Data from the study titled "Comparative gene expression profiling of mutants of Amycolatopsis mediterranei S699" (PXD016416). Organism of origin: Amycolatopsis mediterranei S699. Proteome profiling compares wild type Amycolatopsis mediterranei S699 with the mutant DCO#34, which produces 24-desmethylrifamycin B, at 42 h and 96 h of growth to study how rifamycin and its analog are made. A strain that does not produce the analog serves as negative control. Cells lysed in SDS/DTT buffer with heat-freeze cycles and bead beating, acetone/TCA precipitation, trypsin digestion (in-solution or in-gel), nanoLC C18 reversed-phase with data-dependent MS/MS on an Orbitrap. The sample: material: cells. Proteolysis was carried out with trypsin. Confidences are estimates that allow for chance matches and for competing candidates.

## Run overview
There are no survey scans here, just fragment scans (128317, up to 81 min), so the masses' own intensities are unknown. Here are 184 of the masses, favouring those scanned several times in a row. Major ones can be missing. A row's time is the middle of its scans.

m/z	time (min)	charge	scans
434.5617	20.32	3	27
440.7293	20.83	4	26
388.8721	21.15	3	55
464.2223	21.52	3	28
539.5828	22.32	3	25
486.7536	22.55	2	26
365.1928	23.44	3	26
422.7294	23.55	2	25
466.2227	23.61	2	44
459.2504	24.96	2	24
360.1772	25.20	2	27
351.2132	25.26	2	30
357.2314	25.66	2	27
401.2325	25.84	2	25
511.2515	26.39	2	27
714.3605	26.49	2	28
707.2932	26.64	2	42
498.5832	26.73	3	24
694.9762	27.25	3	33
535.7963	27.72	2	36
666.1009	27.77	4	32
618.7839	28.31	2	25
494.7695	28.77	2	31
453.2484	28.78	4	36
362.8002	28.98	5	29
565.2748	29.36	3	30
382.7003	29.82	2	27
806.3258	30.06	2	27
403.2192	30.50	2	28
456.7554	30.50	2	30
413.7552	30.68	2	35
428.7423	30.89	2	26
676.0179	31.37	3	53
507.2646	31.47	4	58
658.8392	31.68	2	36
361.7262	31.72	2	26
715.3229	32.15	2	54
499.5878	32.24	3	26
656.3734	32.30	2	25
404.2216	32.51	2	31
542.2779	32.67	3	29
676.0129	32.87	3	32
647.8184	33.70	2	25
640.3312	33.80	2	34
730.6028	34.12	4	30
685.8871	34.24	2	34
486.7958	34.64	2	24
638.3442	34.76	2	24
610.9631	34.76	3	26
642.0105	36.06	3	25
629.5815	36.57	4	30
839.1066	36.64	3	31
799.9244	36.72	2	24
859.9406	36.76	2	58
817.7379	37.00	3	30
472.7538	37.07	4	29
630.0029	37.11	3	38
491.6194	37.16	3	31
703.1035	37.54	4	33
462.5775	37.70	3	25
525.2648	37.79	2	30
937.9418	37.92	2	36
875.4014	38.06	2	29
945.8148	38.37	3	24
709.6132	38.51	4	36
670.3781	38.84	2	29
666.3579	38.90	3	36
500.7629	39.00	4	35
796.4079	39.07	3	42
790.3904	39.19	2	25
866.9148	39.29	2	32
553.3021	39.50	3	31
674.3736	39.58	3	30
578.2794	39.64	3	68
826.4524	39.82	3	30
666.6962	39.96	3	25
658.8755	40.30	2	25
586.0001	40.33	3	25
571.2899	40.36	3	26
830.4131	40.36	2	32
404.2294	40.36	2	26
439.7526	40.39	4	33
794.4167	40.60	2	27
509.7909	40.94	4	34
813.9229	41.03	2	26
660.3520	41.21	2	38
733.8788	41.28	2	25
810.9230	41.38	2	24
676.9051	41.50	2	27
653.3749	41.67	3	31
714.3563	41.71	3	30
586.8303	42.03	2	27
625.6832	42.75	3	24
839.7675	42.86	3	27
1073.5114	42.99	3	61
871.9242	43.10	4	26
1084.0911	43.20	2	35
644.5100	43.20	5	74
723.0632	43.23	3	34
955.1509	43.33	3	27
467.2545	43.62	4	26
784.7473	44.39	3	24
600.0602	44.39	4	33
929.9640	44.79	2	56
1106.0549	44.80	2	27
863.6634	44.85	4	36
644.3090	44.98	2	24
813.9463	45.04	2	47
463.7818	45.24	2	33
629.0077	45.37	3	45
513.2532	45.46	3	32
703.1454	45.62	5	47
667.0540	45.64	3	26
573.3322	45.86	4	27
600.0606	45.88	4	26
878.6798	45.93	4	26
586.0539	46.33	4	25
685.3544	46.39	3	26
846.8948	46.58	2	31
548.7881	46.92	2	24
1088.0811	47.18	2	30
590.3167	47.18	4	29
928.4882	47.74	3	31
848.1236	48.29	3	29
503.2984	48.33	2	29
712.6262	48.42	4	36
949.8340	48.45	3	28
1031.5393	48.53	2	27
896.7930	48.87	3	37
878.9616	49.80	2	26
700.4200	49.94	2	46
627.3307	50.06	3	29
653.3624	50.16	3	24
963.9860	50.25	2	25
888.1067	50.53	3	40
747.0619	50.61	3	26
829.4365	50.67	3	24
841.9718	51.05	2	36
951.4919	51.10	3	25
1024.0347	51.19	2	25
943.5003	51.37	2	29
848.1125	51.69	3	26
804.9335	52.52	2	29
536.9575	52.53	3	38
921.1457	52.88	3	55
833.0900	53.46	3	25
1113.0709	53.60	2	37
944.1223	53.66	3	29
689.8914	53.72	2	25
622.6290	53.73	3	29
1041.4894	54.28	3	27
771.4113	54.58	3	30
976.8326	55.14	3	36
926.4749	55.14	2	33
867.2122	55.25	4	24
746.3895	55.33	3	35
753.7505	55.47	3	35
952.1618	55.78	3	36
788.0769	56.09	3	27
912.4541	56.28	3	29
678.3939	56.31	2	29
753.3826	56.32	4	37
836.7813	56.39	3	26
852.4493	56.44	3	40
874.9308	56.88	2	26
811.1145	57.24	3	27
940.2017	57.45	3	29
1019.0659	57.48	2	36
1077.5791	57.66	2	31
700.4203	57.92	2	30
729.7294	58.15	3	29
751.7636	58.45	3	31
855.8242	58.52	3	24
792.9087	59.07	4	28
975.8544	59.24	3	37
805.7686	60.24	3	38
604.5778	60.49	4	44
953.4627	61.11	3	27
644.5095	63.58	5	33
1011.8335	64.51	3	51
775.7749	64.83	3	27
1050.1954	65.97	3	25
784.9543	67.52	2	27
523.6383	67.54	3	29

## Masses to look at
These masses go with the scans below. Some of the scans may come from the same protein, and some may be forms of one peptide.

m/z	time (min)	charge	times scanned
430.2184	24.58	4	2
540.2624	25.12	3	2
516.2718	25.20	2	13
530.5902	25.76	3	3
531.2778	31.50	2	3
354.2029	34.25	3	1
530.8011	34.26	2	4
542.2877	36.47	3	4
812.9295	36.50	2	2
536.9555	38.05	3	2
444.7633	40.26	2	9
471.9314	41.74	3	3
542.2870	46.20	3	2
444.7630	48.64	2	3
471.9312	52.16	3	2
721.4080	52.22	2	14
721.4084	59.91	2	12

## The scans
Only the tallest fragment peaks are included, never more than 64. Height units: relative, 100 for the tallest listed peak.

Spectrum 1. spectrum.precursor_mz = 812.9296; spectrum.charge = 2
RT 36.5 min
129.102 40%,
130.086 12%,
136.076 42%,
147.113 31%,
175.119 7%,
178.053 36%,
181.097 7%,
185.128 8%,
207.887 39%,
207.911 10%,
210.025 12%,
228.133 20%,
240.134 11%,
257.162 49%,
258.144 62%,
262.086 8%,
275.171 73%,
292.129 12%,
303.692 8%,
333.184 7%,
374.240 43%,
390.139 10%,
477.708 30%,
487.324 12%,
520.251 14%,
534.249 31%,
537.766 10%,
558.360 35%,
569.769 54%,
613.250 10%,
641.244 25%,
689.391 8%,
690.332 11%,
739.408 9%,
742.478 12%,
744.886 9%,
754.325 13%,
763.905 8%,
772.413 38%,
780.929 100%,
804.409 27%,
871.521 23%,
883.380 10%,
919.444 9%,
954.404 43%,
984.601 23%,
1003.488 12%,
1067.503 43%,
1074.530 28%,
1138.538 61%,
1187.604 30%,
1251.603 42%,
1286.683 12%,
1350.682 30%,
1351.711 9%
Ranked matches:
- M(+15.99)NQNHLEAIALVQK: 99%
Protein: Triosephosphate isomerase (tpiA, A0A9R0U818)
Ion assignments:
780.929: precursor-CH4SO 2+
275.171: y2
258.144: y2-NH3
1138.538: b10
569.769: b10 2+
257.162: y2-H2O
374.240: y3
954.404: b8
1067.503: b9
1251.603: b11
129.102: y1-H2O
558.360: y5
147.113: y1
534.249: b9 2+
1350.682: b12
477.708: b8 2+
1074.530: b10-CH4SO
804.409: precursor-NH3 2+
641.244: b5
984.601: y9
871.521: y8
228.133: internal VQ
754.325: b6
487.324: y4
1003.488: b9-CH4SO
130.086: y1-NH3
742.478: y7
1286.683: b12-CH4SO
690.332: b6-CH4SO
390.139: b3
613.250: a5
883.380: b7
739.408: y13 2+
185.128: internal AI
262.086: b2

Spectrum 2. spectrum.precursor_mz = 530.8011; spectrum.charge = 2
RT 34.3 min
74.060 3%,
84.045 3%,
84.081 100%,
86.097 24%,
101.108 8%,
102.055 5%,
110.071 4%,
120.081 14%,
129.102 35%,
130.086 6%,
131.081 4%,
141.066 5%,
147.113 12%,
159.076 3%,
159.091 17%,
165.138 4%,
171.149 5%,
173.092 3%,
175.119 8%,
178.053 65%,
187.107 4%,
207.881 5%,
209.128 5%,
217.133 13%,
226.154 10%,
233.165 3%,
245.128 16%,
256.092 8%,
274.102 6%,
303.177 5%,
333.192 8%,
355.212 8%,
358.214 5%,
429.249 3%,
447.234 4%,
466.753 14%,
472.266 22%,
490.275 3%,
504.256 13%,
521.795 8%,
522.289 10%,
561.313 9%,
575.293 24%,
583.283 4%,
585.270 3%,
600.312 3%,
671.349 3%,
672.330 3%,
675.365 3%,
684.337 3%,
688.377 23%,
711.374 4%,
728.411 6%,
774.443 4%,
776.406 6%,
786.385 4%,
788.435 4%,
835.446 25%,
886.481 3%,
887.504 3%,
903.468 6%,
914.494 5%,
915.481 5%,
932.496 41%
Ranked matches:
- KPFIAGNWK: 99%
Protein: Triosephosphate isomerase (tpiA, A0A9R0U818)
Ion assignments:
84.081: imm K-NH3
932.496: y8
129.102: y1-H2O
835.446: y7
86.097: imm L/I
575.293: y5
688.377: y6
159.091: imm W
245.128: internal PF
120.081: imm F
466.753: y8 2+
217.133: internal PF-CO
504.256: y4
147.113: y1
522.289: precursor-NH3 2+
226.154: b2
101.108: a1
333.192: y2
521.795: precursor-H2O 2+
355.212: b3-H2O
130.086: y1-NH3
728.411: b7
209.128: b2-NH3
358.214: internal PFI
914.494: b8
447.234: y3
671.349: y6-NH3
600.312: internal PFIAGN
429.249: internal PFIA

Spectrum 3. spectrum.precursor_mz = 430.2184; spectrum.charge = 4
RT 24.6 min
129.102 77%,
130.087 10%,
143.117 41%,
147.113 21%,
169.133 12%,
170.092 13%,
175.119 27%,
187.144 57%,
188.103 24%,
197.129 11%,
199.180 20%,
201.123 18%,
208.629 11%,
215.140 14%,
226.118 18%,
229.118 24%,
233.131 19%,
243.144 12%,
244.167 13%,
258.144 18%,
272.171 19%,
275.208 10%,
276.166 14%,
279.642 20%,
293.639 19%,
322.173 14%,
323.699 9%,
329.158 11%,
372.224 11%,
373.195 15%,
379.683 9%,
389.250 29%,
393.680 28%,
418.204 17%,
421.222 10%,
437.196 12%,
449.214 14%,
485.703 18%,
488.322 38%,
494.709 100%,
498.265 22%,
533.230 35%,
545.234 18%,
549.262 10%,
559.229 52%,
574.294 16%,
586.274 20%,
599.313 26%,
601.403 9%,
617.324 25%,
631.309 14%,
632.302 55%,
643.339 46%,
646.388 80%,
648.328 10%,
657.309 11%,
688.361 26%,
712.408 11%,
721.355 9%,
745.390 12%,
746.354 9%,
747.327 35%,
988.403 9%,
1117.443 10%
Ranked matches:
- REYHAESDELVNKK: 99%
Protein: Triosephosphate isomerase (tpiA, A0A9R0U818)
Ion assignments:
494.709: b8 2+
129.102: y1-H2O
559.229: b9 2+
488.322: y4
389.250: y3
393.680: b6 2+
147.113: y1
586.274: b4
293.639: b4 2+
485.703: b8-H2O 2+
449.214: b3
437.196: b7 2+
372.224: y3-NH3
657.309: b5
329.158: b5 2+
130.087: y1-NH3
421.222: a3
275.208: y2
1117.443: b9
601.403: y5
988.403: b8

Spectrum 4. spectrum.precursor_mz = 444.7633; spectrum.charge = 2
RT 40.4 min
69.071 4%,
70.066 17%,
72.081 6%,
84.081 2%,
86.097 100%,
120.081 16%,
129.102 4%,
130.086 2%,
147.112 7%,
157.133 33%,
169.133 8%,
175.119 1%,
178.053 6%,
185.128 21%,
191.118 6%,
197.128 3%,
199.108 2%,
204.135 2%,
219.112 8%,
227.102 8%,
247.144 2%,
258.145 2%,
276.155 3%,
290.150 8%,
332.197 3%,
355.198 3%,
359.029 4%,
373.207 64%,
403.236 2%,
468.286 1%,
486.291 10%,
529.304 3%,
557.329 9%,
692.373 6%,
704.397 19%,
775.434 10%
Ranked matches:
- IAFALPEK: 99%
Protein: Triosephosphate isomerase (tpiA, A0A9R0U818)
Ion assignments:
86.097: imm L/I
373.207: y3
157.133: a2
185.128: b2
704.397: y6
70.066: imm P
120.081: imm F
775.434: y7
486.291: y4
557.329: y5
227.102: internal PE
290.150: internal AFA
219.112: internal AF
147.112: y1
191.118: internal AF-CO
129.102: y1-H2O
276.155: y2
355.198: y3-H2O
332.197: b3
199.108: internal PE-CO
403.236: b4
258.145: y2-H2O
130.086: y1-NH3
84.081: imm K-NH3

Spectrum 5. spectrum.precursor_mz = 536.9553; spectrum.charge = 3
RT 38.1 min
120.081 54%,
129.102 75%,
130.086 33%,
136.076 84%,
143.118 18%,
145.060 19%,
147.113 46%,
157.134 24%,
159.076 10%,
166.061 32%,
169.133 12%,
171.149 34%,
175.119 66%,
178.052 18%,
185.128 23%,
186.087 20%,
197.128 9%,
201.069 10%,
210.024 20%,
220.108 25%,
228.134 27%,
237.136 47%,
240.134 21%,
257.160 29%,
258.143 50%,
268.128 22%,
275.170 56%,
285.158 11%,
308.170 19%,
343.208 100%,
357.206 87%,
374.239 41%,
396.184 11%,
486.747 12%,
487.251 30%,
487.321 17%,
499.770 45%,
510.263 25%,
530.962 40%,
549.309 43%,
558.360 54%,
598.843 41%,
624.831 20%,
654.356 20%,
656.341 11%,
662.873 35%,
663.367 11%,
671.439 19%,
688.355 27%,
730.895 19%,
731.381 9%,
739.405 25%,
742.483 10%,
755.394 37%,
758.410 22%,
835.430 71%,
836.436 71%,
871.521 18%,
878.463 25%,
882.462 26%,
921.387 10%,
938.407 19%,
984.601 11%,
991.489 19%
Compared with scan 1, this peptide measures about 16.00 Da lighter. The peaks in common include scan 1's y2, y3, y4, y5, y7, y8, y9 and y13 2+. Moved by the same mass: that scan's b8 to 938.407.
Ranked matches:
- MNQNHLEAIALVQK: 99%
Protein: Triosephosphate isomerase (tpiA, A0A9R0U818)
Ion assignments:
357.206: y3-NH3
129.102: y1-H2O
275.170: y2
558.360: y5
258.143: y2-NH3
147.113: y1
374.239: y3
130.086: y1-NH3
257.160: y2-H2O
739.405: y13 2+
938.407: b8
730.895: y13-NH3 2+
671.439: y6
871.521: y8
487.321: y4
984.601: y9
921.387: b8-NH3
742.483: y7

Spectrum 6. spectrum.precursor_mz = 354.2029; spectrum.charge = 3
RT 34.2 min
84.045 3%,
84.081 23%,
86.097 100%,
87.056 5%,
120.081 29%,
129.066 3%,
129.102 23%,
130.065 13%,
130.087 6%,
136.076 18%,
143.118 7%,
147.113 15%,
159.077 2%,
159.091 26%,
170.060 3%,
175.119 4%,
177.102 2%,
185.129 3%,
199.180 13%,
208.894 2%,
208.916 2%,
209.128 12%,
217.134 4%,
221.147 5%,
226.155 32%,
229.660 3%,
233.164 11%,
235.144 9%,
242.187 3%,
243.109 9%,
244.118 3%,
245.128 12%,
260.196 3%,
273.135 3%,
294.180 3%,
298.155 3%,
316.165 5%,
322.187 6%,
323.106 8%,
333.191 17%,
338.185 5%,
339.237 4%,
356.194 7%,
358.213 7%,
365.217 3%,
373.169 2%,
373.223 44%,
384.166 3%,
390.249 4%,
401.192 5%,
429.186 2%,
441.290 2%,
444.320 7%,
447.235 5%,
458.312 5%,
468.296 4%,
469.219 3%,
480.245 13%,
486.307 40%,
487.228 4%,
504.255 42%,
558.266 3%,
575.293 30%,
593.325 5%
Same neutral mass as scan 2, at another charge and at about the same time. Shared peaks include scan 2's b2, y1, y2, y3, y4 and y5.
Ranked matches:
- KPFIAGNWK: 99%
Protein: Triosephosphate isomerase (tpiA, A0A9R0U818)
Ion assignments:
86.097: imm L/I
373.223: b3
504.255: y4
486.307: b4
226.155: b2
575.293: y5
120.081: imm F
159.091: imm W
84.081: imm K-NH3
129.102: y1-H2O
333.191: y2
147.113: y1
209.128: b2-NH3
245.128: internal PF
243.109: internal AGN
235.144: b4-NH3 2+
356.194: b3-NH3
358.213: internal PFI
130.087: y1-NH3
447.235: y3
87.056: imm N
458.312: a4
316.165: y2-NH3
217.134: internal PF-CO
468.296: b4-H2O
487.228: y4-NH3
185.129: internal IA
558.266: y5-NH3
244.118: y4-NH3 2+
129.066: internal AG
429.186: internal AGNW

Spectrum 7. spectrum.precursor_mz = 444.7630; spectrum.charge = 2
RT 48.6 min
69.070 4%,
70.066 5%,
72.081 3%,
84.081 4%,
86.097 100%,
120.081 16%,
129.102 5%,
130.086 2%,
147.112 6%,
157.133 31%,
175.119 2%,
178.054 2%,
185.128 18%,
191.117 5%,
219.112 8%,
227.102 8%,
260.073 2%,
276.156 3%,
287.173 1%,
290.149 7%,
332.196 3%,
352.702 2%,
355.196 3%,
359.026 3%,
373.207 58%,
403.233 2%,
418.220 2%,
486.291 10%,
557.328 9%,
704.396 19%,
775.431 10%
Same precursor as scan 4, but 8 min later. The peaks in common include that scan's b4, y1, y2, y3, y4, y5, y6 and y7.
Ranked matches:
- IAFALPEK: 99%
Protein: Triosephosphate isomerase (tpiA, A0A9R0U818)
Ion assignments:
86.097: imm L/I
373.207: y3
157.133: a2
704.396: y6
185.128: b2
120.081: imm F
775.431: y7
486.291: y4
557.328: y5
227.102: internal PE
219.112: internal AF
290.149: internal AFA
147.112: y1
191.117: internal AF-CO
70.066: imm P
129.102: y1-H2O
84.081: imm K-NH3
355.196: y3-H2O
332.196: b3
276.156: y2
130.086: y1-NH3
352.702: y6 2+
403.233: b4

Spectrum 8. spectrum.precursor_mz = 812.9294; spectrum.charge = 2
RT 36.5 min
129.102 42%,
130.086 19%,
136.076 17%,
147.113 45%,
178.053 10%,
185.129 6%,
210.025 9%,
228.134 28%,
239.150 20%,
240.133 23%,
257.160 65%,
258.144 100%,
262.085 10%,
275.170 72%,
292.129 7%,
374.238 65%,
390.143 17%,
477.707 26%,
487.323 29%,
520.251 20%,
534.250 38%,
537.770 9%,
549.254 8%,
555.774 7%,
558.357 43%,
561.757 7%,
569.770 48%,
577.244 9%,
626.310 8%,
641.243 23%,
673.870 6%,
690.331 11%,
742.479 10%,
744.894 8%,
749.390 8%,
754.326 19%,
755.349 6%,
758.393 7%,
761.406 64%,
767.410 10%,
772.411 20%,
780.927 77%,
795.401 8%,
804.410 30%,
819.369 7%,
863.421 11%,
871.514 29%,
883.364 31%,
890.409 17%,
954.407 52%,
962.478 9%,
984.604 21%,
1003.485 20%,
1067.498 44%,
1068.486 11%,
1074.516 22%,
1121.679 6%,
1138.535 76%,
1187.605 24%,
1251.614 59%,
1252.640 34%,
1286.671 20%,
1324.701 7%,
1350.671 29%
The same precursor as scan 1 and at about the same time. Shared peaks include that scan's y1, y2, y3, y4, y5, y7, y8 and y9.
Ranked matches:
- M(+15.99)NQNHLEAIALVQK: 99%
Protein: Triosephosphate isomerase (tpiA, A0A9R0U818)
Ion assignments:
258.144: y2-NH3
780.927: precursor-CH4SO 2+
1138.535: b10
275.170: y2
374.238: y3
257.160: y2-H2O
1251.614: b11
954.407: b8
569.770: b10 2+
147.113: y1
1067.498: b9
558.357: y5
129.102: y1-H2O
534.250: b9 2+
883.364: b7
804.410: precursor-NH3 2+
487.323: y4
1350.671: b12
871.514: y8
228.134: internal VQ
477.707: b8 2+
1187.605: b11-CH4SO
641.243: b5
984.604: y9
130.086: y1-NH3
754.326: b6
890.409: b8-CH4SO
390.143: b3
690.331: b6-CH4SO
742.479: y7
262.085: b2
577.244: b5-CH4SO
626.310: b11 2+
819.369: b7-CH4SO
185.129: internal AI
673.870: y12-NH3 2+

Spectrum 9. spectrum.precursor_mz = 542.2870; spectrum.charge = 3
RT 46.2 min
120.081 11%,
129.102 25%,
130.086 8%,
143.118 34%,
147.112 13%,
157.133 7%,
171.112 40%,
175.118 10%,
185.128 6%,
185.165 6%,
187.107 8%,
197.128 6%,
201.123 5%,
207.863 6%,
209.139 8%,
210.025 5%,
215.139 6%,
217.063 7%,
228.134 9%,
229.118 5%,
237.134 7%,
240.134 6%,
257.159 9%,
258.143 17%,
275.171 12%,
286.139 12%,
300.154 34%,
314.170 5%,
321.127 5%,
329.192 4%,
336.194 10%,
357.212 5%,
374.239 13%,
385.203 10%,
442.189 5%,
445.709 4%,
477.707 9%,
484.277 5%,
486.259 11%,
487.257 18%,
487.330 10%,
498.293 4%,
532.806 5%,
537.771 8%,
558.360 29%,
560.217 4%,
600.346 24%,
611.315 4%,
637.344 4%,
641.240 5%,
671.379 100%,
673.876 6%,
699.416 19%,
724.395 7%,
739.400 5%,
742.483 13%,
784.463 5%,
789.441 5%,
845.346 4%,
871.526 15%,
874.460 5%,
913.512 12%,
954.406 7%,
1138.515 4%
The same neutral mass as scan 8, at another charge, but 10 min later. The peaks in common include scan 8's b8 2+, b10, y1, y2, y3, y5, y7 and y8.
Ranked matches:
- M(+15.99)NQNHLEAIALVQK: 99%
Protein: Triosephosphate isomerase (tpiA, A0A9R0U818)
Ion assignments:
558.360: y5
129.102: y1-H2O
258.143: y2-NH3
871.526: y8
374.239: y3
147.112: y1
742.483: y7
275.171: y2
257.159: y2-H2O
477.707: b8 2+
130.086: y1-NH3
954.406: b8
673.876: y12-NH3 2+
641.240: b5
442.189: b7 2+
321.127: b5 2+
739.400: y13 2+
357.212: y3-NH3
314.170: internal LEA
1138.515: b10
Probably co-isolated: GLEIPAAAVSR/2 at m/z 542.31, with b2 171.112, y1 175.118, b3 300.154, y7 671.379, y8 784.463, y9 913.512

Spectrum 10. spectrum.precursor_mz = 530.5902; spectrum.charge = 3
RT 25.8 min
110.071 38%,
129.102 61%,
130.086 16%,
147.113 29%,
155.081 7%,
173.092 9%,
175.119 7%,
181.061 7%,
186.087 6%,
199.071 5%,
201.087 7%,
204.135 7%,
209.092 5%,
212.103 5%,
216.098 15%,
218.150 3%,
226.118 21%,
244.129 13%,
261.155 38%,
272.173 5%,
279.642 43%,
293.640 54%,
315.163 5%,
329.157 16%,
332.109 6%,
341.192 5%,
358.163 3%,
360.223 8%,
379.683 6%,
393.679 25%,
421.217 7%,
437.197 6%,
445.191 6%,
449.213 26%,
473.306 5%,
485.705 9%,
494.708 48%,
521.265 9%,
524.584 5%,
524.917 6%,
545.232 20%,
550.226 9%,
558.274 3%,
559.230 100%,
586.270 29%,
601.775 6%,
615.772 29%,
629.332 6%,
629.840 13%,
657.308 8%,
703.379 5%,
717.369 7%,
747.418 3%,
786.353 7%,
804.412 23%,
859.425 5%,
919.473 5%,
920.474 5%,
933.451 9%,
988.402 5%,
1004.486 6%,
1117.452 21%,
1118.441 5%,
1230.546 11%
Relative to scan 3, the neutral mass is about 128.10 Da lighter. Shared peaks include scan 3's b5 2+, b6 2+, b7 2+, b8, b8 2+, b9, b9 2+ and y1. Moved by the same mass: that scan's y3 to 261.155 (y2 here), y4 to 360.223 (y3 here), y5 to 473.306 (y4 here).
Ranked matches:
- REYHAESDELVNK: 99%
Protein: Triosephosphate isomerase (tpiA, A0A9R0U818)
Ion assignments:
559.230: b9 2+
129.102: y1-H2O
293.640: b4 2+
494.708: b8 2+
261.155: y2
110.071: imm H
615.772: b10 2+
147.113: y1
586.270: b4
449.213: b3
393.679: b6 2+
804.412: y7
1117.452: b9
329.157: b5 2+
130.086: y1-NH3
244.129: y2-NH3
1230.546: b10
550.226: b9-H2O 2+
485.705: b8-H2O 2+
933.451: y8
173.092: internal AE-CO
360.223: y3
657.308: b5
786.353: b6
201.087: internal AE
421.217: a3
717.369: y6
437.197: b7 2+
445.191: internal SDEL
524.917: precursor-NH3 3+
332.109: internal ESD
1004.486: y9
524.584: precursor-H2O 3+
473.306: y4
988.402: b8
558.274: a4

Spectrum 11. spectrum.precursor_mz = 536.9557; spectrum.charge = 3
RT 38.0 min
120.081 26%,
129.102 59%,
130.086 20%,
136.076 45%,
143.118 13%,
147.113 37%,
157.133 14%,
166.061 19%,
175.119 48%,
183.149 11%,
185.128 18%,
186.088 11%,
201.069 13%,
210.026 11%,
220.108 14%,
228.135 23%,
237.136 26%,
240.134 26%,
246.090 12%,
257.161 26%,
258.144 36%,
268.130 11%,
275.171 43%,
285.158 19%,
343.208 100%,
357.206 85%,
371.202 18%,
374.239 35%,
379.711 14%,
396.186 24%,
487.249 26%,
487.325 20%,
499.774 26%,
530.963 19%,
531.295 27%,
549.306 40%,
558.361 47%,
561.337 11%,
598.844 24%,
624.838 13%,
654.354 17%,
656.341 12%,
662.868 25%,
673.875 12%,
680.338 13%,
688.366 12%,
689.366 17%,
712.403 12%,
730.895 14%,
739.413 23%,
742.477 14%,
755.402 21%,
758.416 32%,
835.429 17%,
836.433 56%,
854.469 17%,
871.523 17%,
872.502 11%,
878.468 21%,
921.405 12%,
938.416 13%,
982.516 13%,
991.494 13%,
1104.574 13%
Same precursor as scan 5 and at about the same time. Recurring here: scan 5's y1, y2, y3, y4, y5, y7, y8 and y13 2+.
Ranked matches:
- MNQNHLEAIALVQK: 99%
Protein: Triosephosphate isomerase (tpiA, A0A9R0U818)
Ion assignments:
129.102: y1-H2O
558.361: y5
275.171: y2
147.113: y1
258.144: y2-NH3
374.239: y3
257.161: y2-H2O
739.413: y13 2+
487.325: y4
130.086: y1-NH3
871.523: y8
742.477: y7
730.895: y13-NH3 2+
938.416: b8
246.090: b2
673.875: y12-NH3 2+
561.337: y10 2+

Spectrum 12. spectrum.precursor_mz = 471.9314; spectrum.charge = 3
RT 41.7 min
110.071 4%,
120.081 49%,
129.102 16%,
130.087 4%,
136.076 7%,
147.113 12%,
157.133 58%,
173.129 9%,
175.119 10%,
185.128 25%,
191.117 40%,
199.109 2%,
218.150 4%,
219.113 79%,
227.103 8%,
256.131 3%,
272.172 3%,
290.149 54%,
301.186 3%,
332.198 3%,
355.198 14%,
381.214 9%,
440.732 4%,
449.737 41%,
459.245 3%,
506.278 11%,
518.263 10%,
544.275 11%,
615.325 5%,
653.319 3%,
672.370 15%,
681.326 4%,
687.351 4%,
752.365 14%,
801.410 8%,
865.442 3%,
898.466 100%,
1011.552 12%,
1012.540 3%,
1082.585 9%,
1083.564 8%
Against scan 4, this peptide measures about 525.26 Da heavier. The peaks in common include scan 4's b2, b3 and y1. Moved by the same mass: that scan's y2 to 801.410 (y6 here), y3 to 898.466 (y7 here), y4 to 1011.552 (y8 here), y5 to 1082.585 (y9 here).
Ranked matches:
- IAFALPEKYYAK: 99%
Protein: Triosephosphate isomerase (tpiA, A0A9R0U818)
Ion assignments:
898.466: y7
219.113: internal AF
157.133: a2
290.149: internal AFA
120.081: imm F
449.737: y7 2+
191.117: internal AF-CO
185.128: b2
129.102: y1-H2O
672.370: y5
752.365: internal PEKYYA
355.198: internal PEK
147.113: y1
1011.552: y8
506.278: y8 2+
544.275: y4
518.263: internal PEKY
1082.585: y9
381.214: y3
227.103: internal PE
801.410: y6
136.076: imm Y
615.325: y10 2+
681.326: internal PEKYY
218.150: y2
130.087: y1-NH3
440.732: y7-H2O 2+
332.198: b3
199.109: internal PE-CO

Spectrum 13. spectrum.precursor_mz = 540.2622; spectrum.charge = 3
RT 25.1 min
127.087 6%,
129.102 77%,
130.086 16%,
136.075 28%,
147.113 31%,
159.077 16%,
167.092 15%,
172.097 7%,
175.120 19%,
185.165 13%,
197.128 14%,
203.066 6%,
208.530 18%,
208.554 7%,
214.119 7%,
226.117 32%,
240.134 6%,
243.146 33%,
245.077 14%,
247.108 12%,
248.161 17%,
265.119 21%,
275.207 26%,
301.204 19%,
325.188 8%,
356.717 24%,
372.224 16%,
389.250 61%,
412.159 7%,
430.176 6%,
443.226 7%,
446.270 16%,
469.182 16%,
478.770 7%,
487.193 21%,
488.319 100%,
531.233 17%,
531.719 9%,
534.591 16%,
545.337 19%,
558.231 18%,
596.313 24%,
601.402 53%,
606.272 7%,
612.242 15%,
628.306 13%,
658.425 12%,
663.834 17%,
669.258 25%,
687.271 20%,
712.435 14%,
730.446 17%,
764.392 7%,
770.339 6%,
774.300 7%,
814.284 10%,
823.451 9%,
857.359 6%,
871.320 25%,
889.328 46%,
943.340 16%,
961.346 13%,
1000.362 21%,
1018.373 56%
Ranked matches:
- (+57.02)-EYHAESDELVNKK: 40%
- EYH(+57.02)AESDELVNKK: 35%
Protein: Triosephosphate isomerase (tpiA, A0A9R0U818), if the peptide is right
Ion assignments, taking the likeliest candidate:
488.319: y4
129.102: y1-H2O
389.250: y3
1018.373: b8
601.402: y5
889.328: b7
243.146: internal NK
147.113: y1
136.075: imm Y
275.207: y2
669.258: b5-H2O
871.320: b7-H2O
356.717: y6-H2O 2+
487.193: b3
1000.362: b8-H2O
687.271: b5
301.204: y5 2+
558.231: b4
730.446: y6
130.086: y1-NH3
159.077: a1
372.224: y3-NH3
469.182: b3-H2O
534.591: precursor-NH3 3+
245.077: internal DE
712.435: y6-H2O
214.119: internal VN
774.300: b6
203.066: internal SD

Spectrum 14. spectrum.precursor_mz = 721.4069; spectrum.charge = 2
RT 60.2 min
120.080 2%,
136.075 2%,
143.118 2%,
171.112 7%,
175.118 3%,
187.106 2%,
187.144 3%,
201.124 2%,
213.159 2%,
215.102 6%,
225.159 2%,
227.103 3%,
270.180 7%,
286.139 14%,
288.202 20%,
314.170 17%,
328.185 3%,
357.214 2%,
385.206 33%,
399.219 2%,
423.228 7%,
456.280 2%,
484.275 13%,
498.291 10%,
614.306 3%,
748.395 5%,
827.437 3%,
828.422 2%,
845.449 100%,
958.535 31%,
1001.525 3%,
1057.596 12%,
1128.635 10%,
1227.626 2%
Ranked matches:
- VDVAVLPPFTDIR: 99%
Protein: Triosephosphate isomerase (tpiA, A0A9R0U818)
Ion assignments:
845.449: y7
385.206: b4
958.535: y8
288.202: y2
314.170: b3
286.139: internal DVA
484.275: b5
1057.596: y9
1128.635: y10
171.112: internal VA
423.228: y7 2+
270.180: internal VAV
215.102: b2
748.395: y6
175.118: y1
827.437: y7-H2O
456.280: a5
213.159: internal VL
828.422: y7-NH3
357.214: a4
143.118: internal VA-CO
187.106: a2
120.080: imm F

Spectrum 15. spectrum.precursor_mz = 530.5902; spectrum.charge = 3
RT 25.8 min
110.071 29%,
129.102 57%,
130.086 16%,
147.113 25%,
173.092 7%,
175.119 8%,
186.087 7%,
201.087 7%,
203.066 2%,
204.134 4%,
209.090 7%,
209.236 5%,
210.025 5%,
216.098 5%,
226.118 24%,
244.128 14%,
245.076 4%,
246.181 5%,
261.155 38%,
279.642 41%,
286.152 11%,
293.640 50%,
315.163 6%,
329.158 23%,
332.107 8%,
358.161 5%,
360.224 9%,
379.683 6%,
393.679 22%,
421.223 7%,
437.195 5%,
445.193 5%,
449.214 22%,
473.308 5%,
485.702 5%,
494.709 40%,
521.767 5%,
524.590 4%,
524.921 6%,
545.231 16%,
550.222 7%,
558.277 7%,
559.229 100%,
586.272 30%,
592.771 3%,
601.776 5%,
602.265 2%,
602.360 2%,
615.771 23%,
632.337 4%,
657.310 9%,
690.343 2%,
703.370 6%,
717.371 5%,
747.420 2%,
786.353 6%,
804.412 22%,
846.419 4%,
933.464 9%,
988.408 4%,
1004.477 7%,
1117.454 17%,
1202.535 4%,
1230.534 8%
The same precursor as scan 10 and at about the same time. Recurring here: that scan's b10, b10 2+, y1, y2, y3, y4, y6 and y7.
Ranked matches:
- REYHAESDELVNK: 99%
Protein: Triosephosphate isomerase (tpiA, A0A9R0U818)
Ion assignments:
559.229: b9 2+
129.102: y1-H2O
293.640: b4 2+
494.709: b8 2+
261.155: y2
586.272: b4
110.071: imm H
147.113: y1
329.158: b5 2+
615.771: b10 2+
393.679: b6 2+
449.214: b3
804.412: y7
1117.454: b9
130.086: y1-NH3
244.128: y2-NH3
286.152: b2
360.224: y3
657.310: b5
1230.534: b10
332.107: internal ESD
550.222: b9-H2O 2+
421.223: a3
201.087: internal AE
173.092: internal AE-CO
558.277: a4
524.921: precursor-H2O 3+ isotope
786.353: b6
437.195: b7 2+
485.702: b8-H2O 2+
445.193: internal SDEL
473.308: y4
717.371: y6
358.161: internal DEL
245.076: internal DE
988.408: b8
1202.535: a10
524.590: precursor-H2O 3+
203.066: internal SD

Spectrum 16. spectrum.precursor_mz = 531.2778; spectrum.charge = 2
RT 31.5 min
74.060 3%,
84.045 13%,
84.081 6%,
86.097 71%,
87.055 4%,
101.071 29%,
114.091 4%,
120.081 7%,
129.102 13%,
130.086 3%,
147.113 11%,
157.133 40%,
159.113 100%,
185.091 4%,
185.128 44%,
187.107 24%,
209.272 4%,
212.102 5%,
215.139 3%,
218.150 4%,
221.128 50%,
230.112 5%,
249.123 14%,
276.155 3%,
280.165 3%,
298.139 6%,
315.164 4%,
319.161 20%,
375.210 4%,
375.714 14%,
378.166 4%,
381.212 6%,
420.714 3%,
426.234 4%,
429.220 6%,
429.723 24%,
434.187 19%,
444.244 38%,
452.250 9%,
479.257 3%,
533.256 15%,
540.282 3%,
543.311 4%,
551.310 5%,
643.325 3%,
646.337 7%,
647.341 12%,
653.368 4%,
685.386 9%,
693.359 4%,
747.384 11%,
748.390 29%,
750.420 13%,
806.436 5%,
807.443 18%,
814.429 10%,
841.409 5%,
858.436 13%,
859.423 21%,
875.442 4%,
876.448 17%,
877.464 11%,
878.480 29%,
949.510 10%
Ranked matches:
- SVQTLVDGDK: 99%
Protein: Triosephosphate isomerase (tpiA, A0A9R0U818)
Ion assignments:
159.113: a2
86.097: imm L/I
101.071: imm Q
187.107: b2
319.161: y3
434.187: y4
533.256: y5
129.102: y1-H2O
84.045: imm Q-NH3
747.384: y7
147.113: y1
646.337: y6
84.081: imm K-NH3
298.139: b3-NH3
429.220: y8-H2O 2+
875.442: y8
315.164: b3
130.086: y1-NH3
74.060: imm T
Probably co-isolated: TFEAAVPAEK/2 at m/z 531.78, with b2 249.123, y2 276.155, b3 378.166, y4 444.244, y5 543.311, y7 685.386, y8 814.429

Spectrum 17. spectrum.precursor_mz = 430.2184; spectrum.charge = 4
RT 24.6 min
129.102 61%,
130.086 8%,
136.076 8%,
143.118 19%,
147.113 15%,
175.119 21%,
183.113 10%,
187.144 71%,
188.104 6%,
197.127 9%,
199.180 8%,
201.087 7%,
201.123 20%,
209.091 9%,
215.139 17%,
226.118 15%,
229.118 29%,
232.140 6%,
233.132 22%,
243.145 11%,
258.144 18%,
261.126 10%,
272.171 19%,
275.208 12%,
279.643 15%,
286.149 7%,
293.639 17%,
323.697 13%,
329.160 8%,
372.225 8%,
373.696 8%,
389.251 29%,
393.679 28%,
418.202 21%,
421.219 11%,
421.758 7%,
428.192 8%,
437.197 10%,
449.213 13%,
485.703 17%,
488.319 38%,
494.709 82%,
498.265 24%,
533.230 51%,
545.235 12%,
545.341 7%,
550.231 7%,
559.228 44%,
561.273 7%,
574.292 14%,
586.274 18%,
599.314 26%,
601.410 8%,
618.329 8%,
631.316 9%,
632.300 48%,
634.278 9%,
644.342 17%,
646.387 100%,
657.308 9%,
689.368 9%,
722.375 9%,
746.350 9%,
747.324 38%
Same precursor as scan 3 and at about the same time. The peaks in common include scan 3's b7 2+, b8 2+, b9 2+, y1, y2, y3, y4 and y5.
Ranked matches:
- REYHAESDELVNKK: 99%
Protein: Triosephosphate isomerase (tpiA, A0A9R0U818)
Ion assignments:
494.709: b8 2+
129.102: y1-H2O
559.228: b9 2+
488.319: y4
389.251: y3
393.679: b6 2+
586.274: b4
293.639: b4 2+
485.703: b8-H2O 2+
147.113: y1
449.213: b3
275.208: y2
421.219: a3
437.197: b7 2+
657.308: b5
601.410: y5
428.192: b7-H2O 2+
130.086: y1-NH3
329.160: b5 2+
136.076: imm Y
372.225: y3-NH3
550.231: b9-H2O 2+
286.149: b2

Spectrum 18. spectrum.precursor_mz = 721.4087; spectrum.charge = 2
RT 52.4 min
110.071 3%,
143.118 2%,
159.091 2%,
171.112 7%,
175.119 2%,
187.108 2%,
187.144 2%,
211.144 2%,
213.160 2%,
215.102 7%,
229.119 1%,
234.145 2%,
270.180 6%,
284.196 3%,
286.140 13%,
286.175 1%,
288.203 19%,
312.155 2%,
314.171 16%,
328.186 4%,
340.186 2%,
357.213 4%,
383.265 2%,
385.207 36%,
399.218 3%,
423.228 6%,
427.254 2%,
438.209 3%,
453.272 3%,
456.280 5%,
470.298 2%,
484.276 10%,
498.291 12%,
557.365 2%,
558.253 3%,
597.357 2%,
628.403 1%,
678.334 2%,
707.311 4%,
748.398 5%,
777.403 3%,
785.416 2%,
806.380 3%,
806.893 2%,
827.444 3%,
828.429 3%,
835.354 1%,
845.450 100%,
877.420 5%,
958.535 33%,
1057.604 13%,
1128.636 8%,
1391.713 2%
The same precursor as scan 14, but 8 min earlier. The peaks in common include scan 14's y1, y2, y6, y7, y7 2+, y8, y9 and y10.
Ranked matches:
- VDVAVLPPFTDIR: 99%
Protein: Triosephosphate isomerase (tpiA, A0A9R0U818)
Ion assignments:
845.450: y7
385.207: b4
958.535: y8
288.203: y2
314.171: b3
1057.604: y9
286.140: internal DVA
484.276: b5
1128.636: y10
215.102: b2
171.112: internal VA
270.180: internal VAV
423.228: y7 2+
748.398: y6
456.280: a5
357.213: a4
827.444: y7-H2O
558.253: internal PPFTD
828.429: y7-NH3
284.196: internal AVL
175.119: y1
383.265: internal VAVL
187.108: a2
213.160: internal VL
597.357: b6
143.118: internal VA-CO
211.144: internal LP
286.175: a3
229.119: internal DI

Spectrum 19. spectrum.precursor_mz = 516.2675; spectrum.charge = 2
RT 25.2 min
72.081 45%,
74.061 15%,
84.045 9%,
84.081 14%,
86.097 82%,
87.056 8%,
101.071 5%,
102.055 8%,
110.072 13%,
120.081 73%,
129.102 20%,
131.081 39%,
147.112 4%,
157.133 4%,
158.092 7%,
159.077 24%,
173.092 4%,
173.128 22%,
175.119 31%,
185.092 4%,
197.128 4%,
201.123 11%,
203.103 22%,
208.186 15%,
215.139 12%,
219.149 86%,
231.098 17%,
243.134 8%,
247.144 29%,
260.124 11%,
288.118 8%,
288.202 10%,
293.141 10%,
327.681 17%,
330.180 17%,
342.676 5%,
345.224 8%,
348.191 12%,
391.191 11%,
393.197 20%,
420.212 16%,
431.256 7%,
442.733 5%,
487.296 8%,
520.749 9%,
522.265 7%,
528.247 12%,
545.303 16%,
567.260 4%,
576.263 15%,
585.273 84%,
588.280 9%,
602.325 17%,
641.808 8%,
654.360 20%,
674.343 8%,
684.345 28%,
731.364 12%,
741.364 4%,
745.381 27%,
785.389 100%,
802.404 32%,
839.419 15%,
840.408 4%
Ranked matches:
- FVTVGHSER: 99%
Protein: Triosephosphate isomerase (tpiA, A0A9R0U818)
Ion assignments:
785.389: y7
219.149: a2
585.273: y5
120.081: imm F
72.081: imm V
175.119: y1
247.144: b2
684.345: y6
173.128: internal VT-CO
393.197: y7 2+
330.180: b3-H2O
74.061: imm T
110.072: imm H
528.247: y4
348.191: b3
201.123: internal VT
391.191: y3
293.141: y5 2+
84.045: imm E-H2O
102.055: imm E
158.092: y1-NH3
442.733: y8 2+
342.676: y6 2+
567.260: y5-H2O

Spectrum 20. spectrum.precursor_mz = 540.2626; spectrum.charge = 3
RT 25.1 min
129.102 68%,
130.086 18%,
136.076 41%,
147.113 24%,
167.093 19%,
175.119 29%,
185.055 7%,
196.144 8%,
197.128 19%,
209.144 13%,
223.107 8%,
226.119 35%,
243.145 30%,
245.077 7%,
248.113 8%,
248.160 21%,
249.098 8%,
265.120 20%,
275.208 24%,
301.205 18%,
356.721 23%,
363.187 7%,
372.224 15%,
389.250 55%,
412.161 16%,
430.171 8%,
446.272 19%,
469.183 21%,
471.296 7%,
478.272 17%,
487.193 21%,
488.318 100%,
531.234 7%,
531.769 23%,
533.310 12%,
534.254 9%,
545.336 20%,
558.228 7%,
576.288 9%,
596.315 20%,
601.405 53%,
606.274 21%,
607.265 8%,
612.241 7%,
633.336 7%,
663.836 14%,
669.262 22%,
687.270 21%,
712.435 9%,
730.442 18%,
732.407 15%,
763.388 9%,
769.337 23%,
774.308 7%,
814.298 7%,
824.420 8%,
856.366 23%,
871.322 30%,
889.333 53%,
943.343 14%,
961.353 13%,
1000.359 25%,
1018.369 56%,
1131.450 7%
Ranked matches:
- EYH(+57.02)AESDELVNKK: 45%
- (+57.02)-EYHAESDELVNKK: 25%
Protein: Triosephosphate isomerase (tpiA, A0A9R0U818), if the peptide is right
Ion assignments, taking the likeliest candidate:
488.318: y4
129.102: y1-H2O
1018.369: b8
389.250: y3
601.405: y5
889.333: b7
136.076: imm Y
243.145: internal NK
871.322: b7-H2O
1000.359: b8-H2O
275.208: y2
147.113: y1
356.721: y6-H2O 2+
669.262: b5-H2O
687.270: b5
487.193: b3
469.183: b3-H2O
265.120: a2
130.086: y1-NH3
301.205: y5 2+
730.442: y6
372.224: y3-NH3
663.836: y11 2+
712.435: y6-H2O
534.254: precursor-H2O 3+
774.308: b6
245.077: internal DE
558.228: b4
471.296: y4-NH3
1131.450: b9

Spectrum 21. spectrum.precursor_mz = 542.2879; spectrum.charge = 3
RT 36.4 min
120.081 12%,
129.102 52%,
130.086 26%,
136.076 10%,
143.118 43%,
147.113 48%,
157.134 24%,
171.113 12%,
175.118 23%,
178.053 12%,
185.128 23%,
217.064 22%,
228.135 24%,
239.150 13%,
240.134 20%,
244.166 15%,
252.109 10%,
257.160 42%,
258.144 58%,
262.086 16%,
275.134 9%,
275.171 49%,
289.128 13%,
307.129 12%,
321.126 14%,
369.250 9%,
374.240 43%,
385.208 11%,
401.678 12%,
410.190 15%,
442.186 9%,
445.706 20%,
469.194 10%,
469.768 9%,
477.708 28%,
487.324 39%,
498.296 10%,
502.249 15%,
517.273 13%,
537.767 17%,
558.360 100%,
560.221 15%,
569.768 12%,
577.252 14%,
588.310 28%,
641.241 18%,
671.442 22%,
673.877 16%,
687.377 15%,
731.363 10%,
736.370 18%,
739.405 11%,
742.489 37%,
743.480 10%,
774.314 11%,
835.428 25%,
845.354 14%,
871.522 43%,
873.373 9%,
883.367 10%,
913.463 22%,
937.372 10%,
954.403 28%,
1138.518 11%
The same neutral mass as scan 8, in a different charge state and at about the same time. Shared peaks include that scan's b10 2+, y1, y2, y3, y4, y5, y7 and y8.
Ranked matches:
- M(+15.99)NQNHLEAIALVQK: 99%
Protein: Triosephosphate isomerase (tpiA, A0A9R0U818)
Ion assignments:
558.360: y5
258.144: y2-NH3
129.102: y1-H2O
275.171: y2
147.113: y1
374.240: y3
871.522: y8
257.160: y2-H2O
487.324: y4
742.489: y7
954.403: b8
477.708: b8 2+
130.086: y1-NH3
228.135: internal VQ
157.134: internal AI-CO
185.128: internal AI
671.442: y6
641.241: b5
673.877: y12-NH3 2+
262.086: b2
244.166: y4 2+
321.126: b5 2+
569.768: b10 2+
385.208: internal EAIA
1138.518: b10
739.405: y13 2+
731.363: b13-NH3 2+
252.109: internal NH
937.372: b8-NH3
883.367: b7
469.194: b8-NH3 2+
442.186: b7 2+
369.250: internal AIAL

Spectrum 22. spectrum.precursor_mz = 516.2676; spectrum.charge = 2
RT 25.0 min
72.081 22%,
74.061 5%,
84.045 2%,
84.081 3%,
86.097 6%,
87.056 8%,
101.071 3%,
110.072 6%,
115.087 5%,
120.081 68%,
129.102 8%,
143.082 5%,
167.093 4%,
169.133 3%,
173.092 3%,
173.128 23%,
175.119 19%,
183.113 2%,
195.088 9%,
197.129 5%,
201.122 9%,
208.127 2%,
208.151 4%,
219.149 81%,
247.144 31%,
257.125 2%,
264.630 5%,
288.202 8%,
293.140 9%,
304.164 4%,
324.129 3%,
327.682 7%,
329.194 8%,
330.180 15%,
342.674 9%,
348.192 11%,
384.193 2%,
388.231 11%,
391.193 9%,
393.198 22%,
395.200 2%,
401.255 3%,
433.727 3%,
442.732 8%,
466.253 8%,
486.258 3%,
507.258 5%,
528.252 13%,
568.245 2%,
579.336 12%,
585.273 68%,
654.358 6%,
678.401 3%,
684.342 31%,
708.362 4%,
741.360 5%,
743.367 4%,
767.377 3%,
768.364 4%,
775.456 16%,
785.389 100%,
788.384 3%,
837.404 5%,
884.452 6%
Same precursor as scan 19 and at about the same time. The peaks in common include scan 19's y4, y5, y5 2+, y6, y6 2+, y7, y7 2+ and y8 2+.
Ranked matches:
- FVTVGHSER: 99%
Protein: Triosephosphate isomerase (tpiA, A0A9R0U818)
Ion assignments:
785.389: y7
219.149: a2
585.273: y5
120.081: imm F
684.342: y6
247.144: b2
173.128: internal VT-CO
393.198: y7 2+
72.081: imm V
175.119: y1
330.180: b3-H2O
528.252: y4
348.192: b3
293.140: y5 2+
342.674: y6 2+
201.122: internal VT
195.088: internal GH
391.193: y3
442.732: y8 2+
884.452: y8
110.072: imm H
507.258: precursor-H2O 2+
264.630: y4 2+
74.061: imm T
768.364: y7-NH3
304.164: y2
167.093: internal GH-CO
433.727: y8-H2O 2+
767.377: y7-H2O
384.193: y7-H2O 2+
395.200: internal TVGH
568.245: y5-NH3
183.113: internal VT-H2O
84.045: imm E-H2O
Probably co-isolated: AANPVIHPGR/2 at m/z 516.29, with b2 143.082, b3 257.125, y3 329.194, y4 466.253, y5 579.336, y6 678.401, y7 775.456

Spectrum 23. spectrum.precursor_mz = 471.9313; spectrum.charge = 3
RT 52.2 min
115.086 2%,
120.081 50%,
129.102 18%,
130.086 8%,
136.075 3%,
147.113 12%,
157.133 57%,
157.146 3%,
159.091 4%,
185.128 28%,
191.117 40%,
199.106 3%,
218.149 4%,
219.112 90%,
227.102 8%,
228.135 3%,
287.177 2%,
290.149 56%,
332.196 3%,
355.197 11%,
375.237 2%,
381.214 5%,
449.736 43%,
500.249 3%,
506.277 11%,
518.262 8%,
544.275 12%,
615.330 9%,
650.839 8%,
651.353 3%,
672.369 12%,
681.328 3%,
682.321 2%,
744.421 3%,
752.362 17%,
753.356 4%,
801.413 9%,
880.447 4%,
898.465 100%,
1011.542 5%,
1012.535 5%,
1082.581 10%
Same precursor as scan 12, but 10 min later. The peaks in common include that scan's y5, y6, y7, y7 2+, y8, y8 2+, y9 and y10 2+.
Ranked matches:
- IAFALPEKYYAK: 99%
Protein: Triosephosphate isomerase (tpiA, A0A9R0U818)
Ion assignments:
898.465: y7
219.112: internal AF
157.133: a2
290.149: internal AFA
120.081: imm F
449.736: y7 2+
191.117: internal AF-CO
185.128: b2
129.102: y1-H2O
752.362: internal PEKYYA
147.113: y1
672.369: y5
544.275: y4
355.197: internal PEK
506.277: y8 2+
1082.581: y9
615.330: y10 2+
801.413: y6
130.086: y1-NH3
227.102: internal PE
518.262: internal PEKY
1011.542: y8
381.214: y3
218.149: y2
880.447: y7-H2O
332.196: b3
136.075: imm Y
199.106: internal PE-CO

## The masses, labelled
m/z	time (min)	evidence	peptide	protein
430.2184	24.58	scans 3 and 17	REYHAESDELVNKK	tpiA
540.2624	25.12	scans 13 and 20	EYH(+57.02)AESDELVNKK (only a guess)	tpiA, if the peptide is right
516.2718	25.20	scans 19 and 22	FVTVGHSER	tpiA
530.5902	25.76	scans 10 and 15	REYHAESDELVNK	tpiA
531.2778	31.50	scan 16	SVQTLVDGDK	tpiA
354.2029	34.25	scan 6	KPFIAGNWK	tpiA
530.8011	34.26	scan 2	KPFIAGNWK	tpiA
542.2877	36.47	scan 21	M(+15.99)NQNHLEAIALVQK	tpiA
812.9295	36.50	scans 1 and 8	M(+15.99)NQNHLEAIALVQK	tpiA
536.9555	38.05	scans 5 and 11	MNQNHLEAIALVQK	tpiA
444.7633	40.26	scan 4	IAFALPEK	tpiA
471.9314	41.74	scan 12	IAFALPEKYYAK	tpiA
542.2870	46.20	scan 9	M(+15.99)NQNHLEAIALVQK	tpiA
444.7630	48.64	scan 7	IAFALPEK	tpiA
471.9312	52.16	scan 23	IAFALPEKYYAK	tpiA
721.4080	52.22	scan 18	VDVAVLPPFTDIR	tpiA
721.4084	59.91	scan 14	VDVAVLPPFTDIR	tpiA

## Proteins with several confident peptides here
- Scans 1, 2, 3, 4, 5, 6, 7, 8, 9, 10, 11, 12, 14, 15, 16, 17, 18, 19, 21, 22 and 23: 9 peptides of Triosephosphate isomerase (tpiA, A0A9R0U818). These scans cover residues 4-61 and 95-117 of its 261 residues. Scans 13 and 20 may belong here too.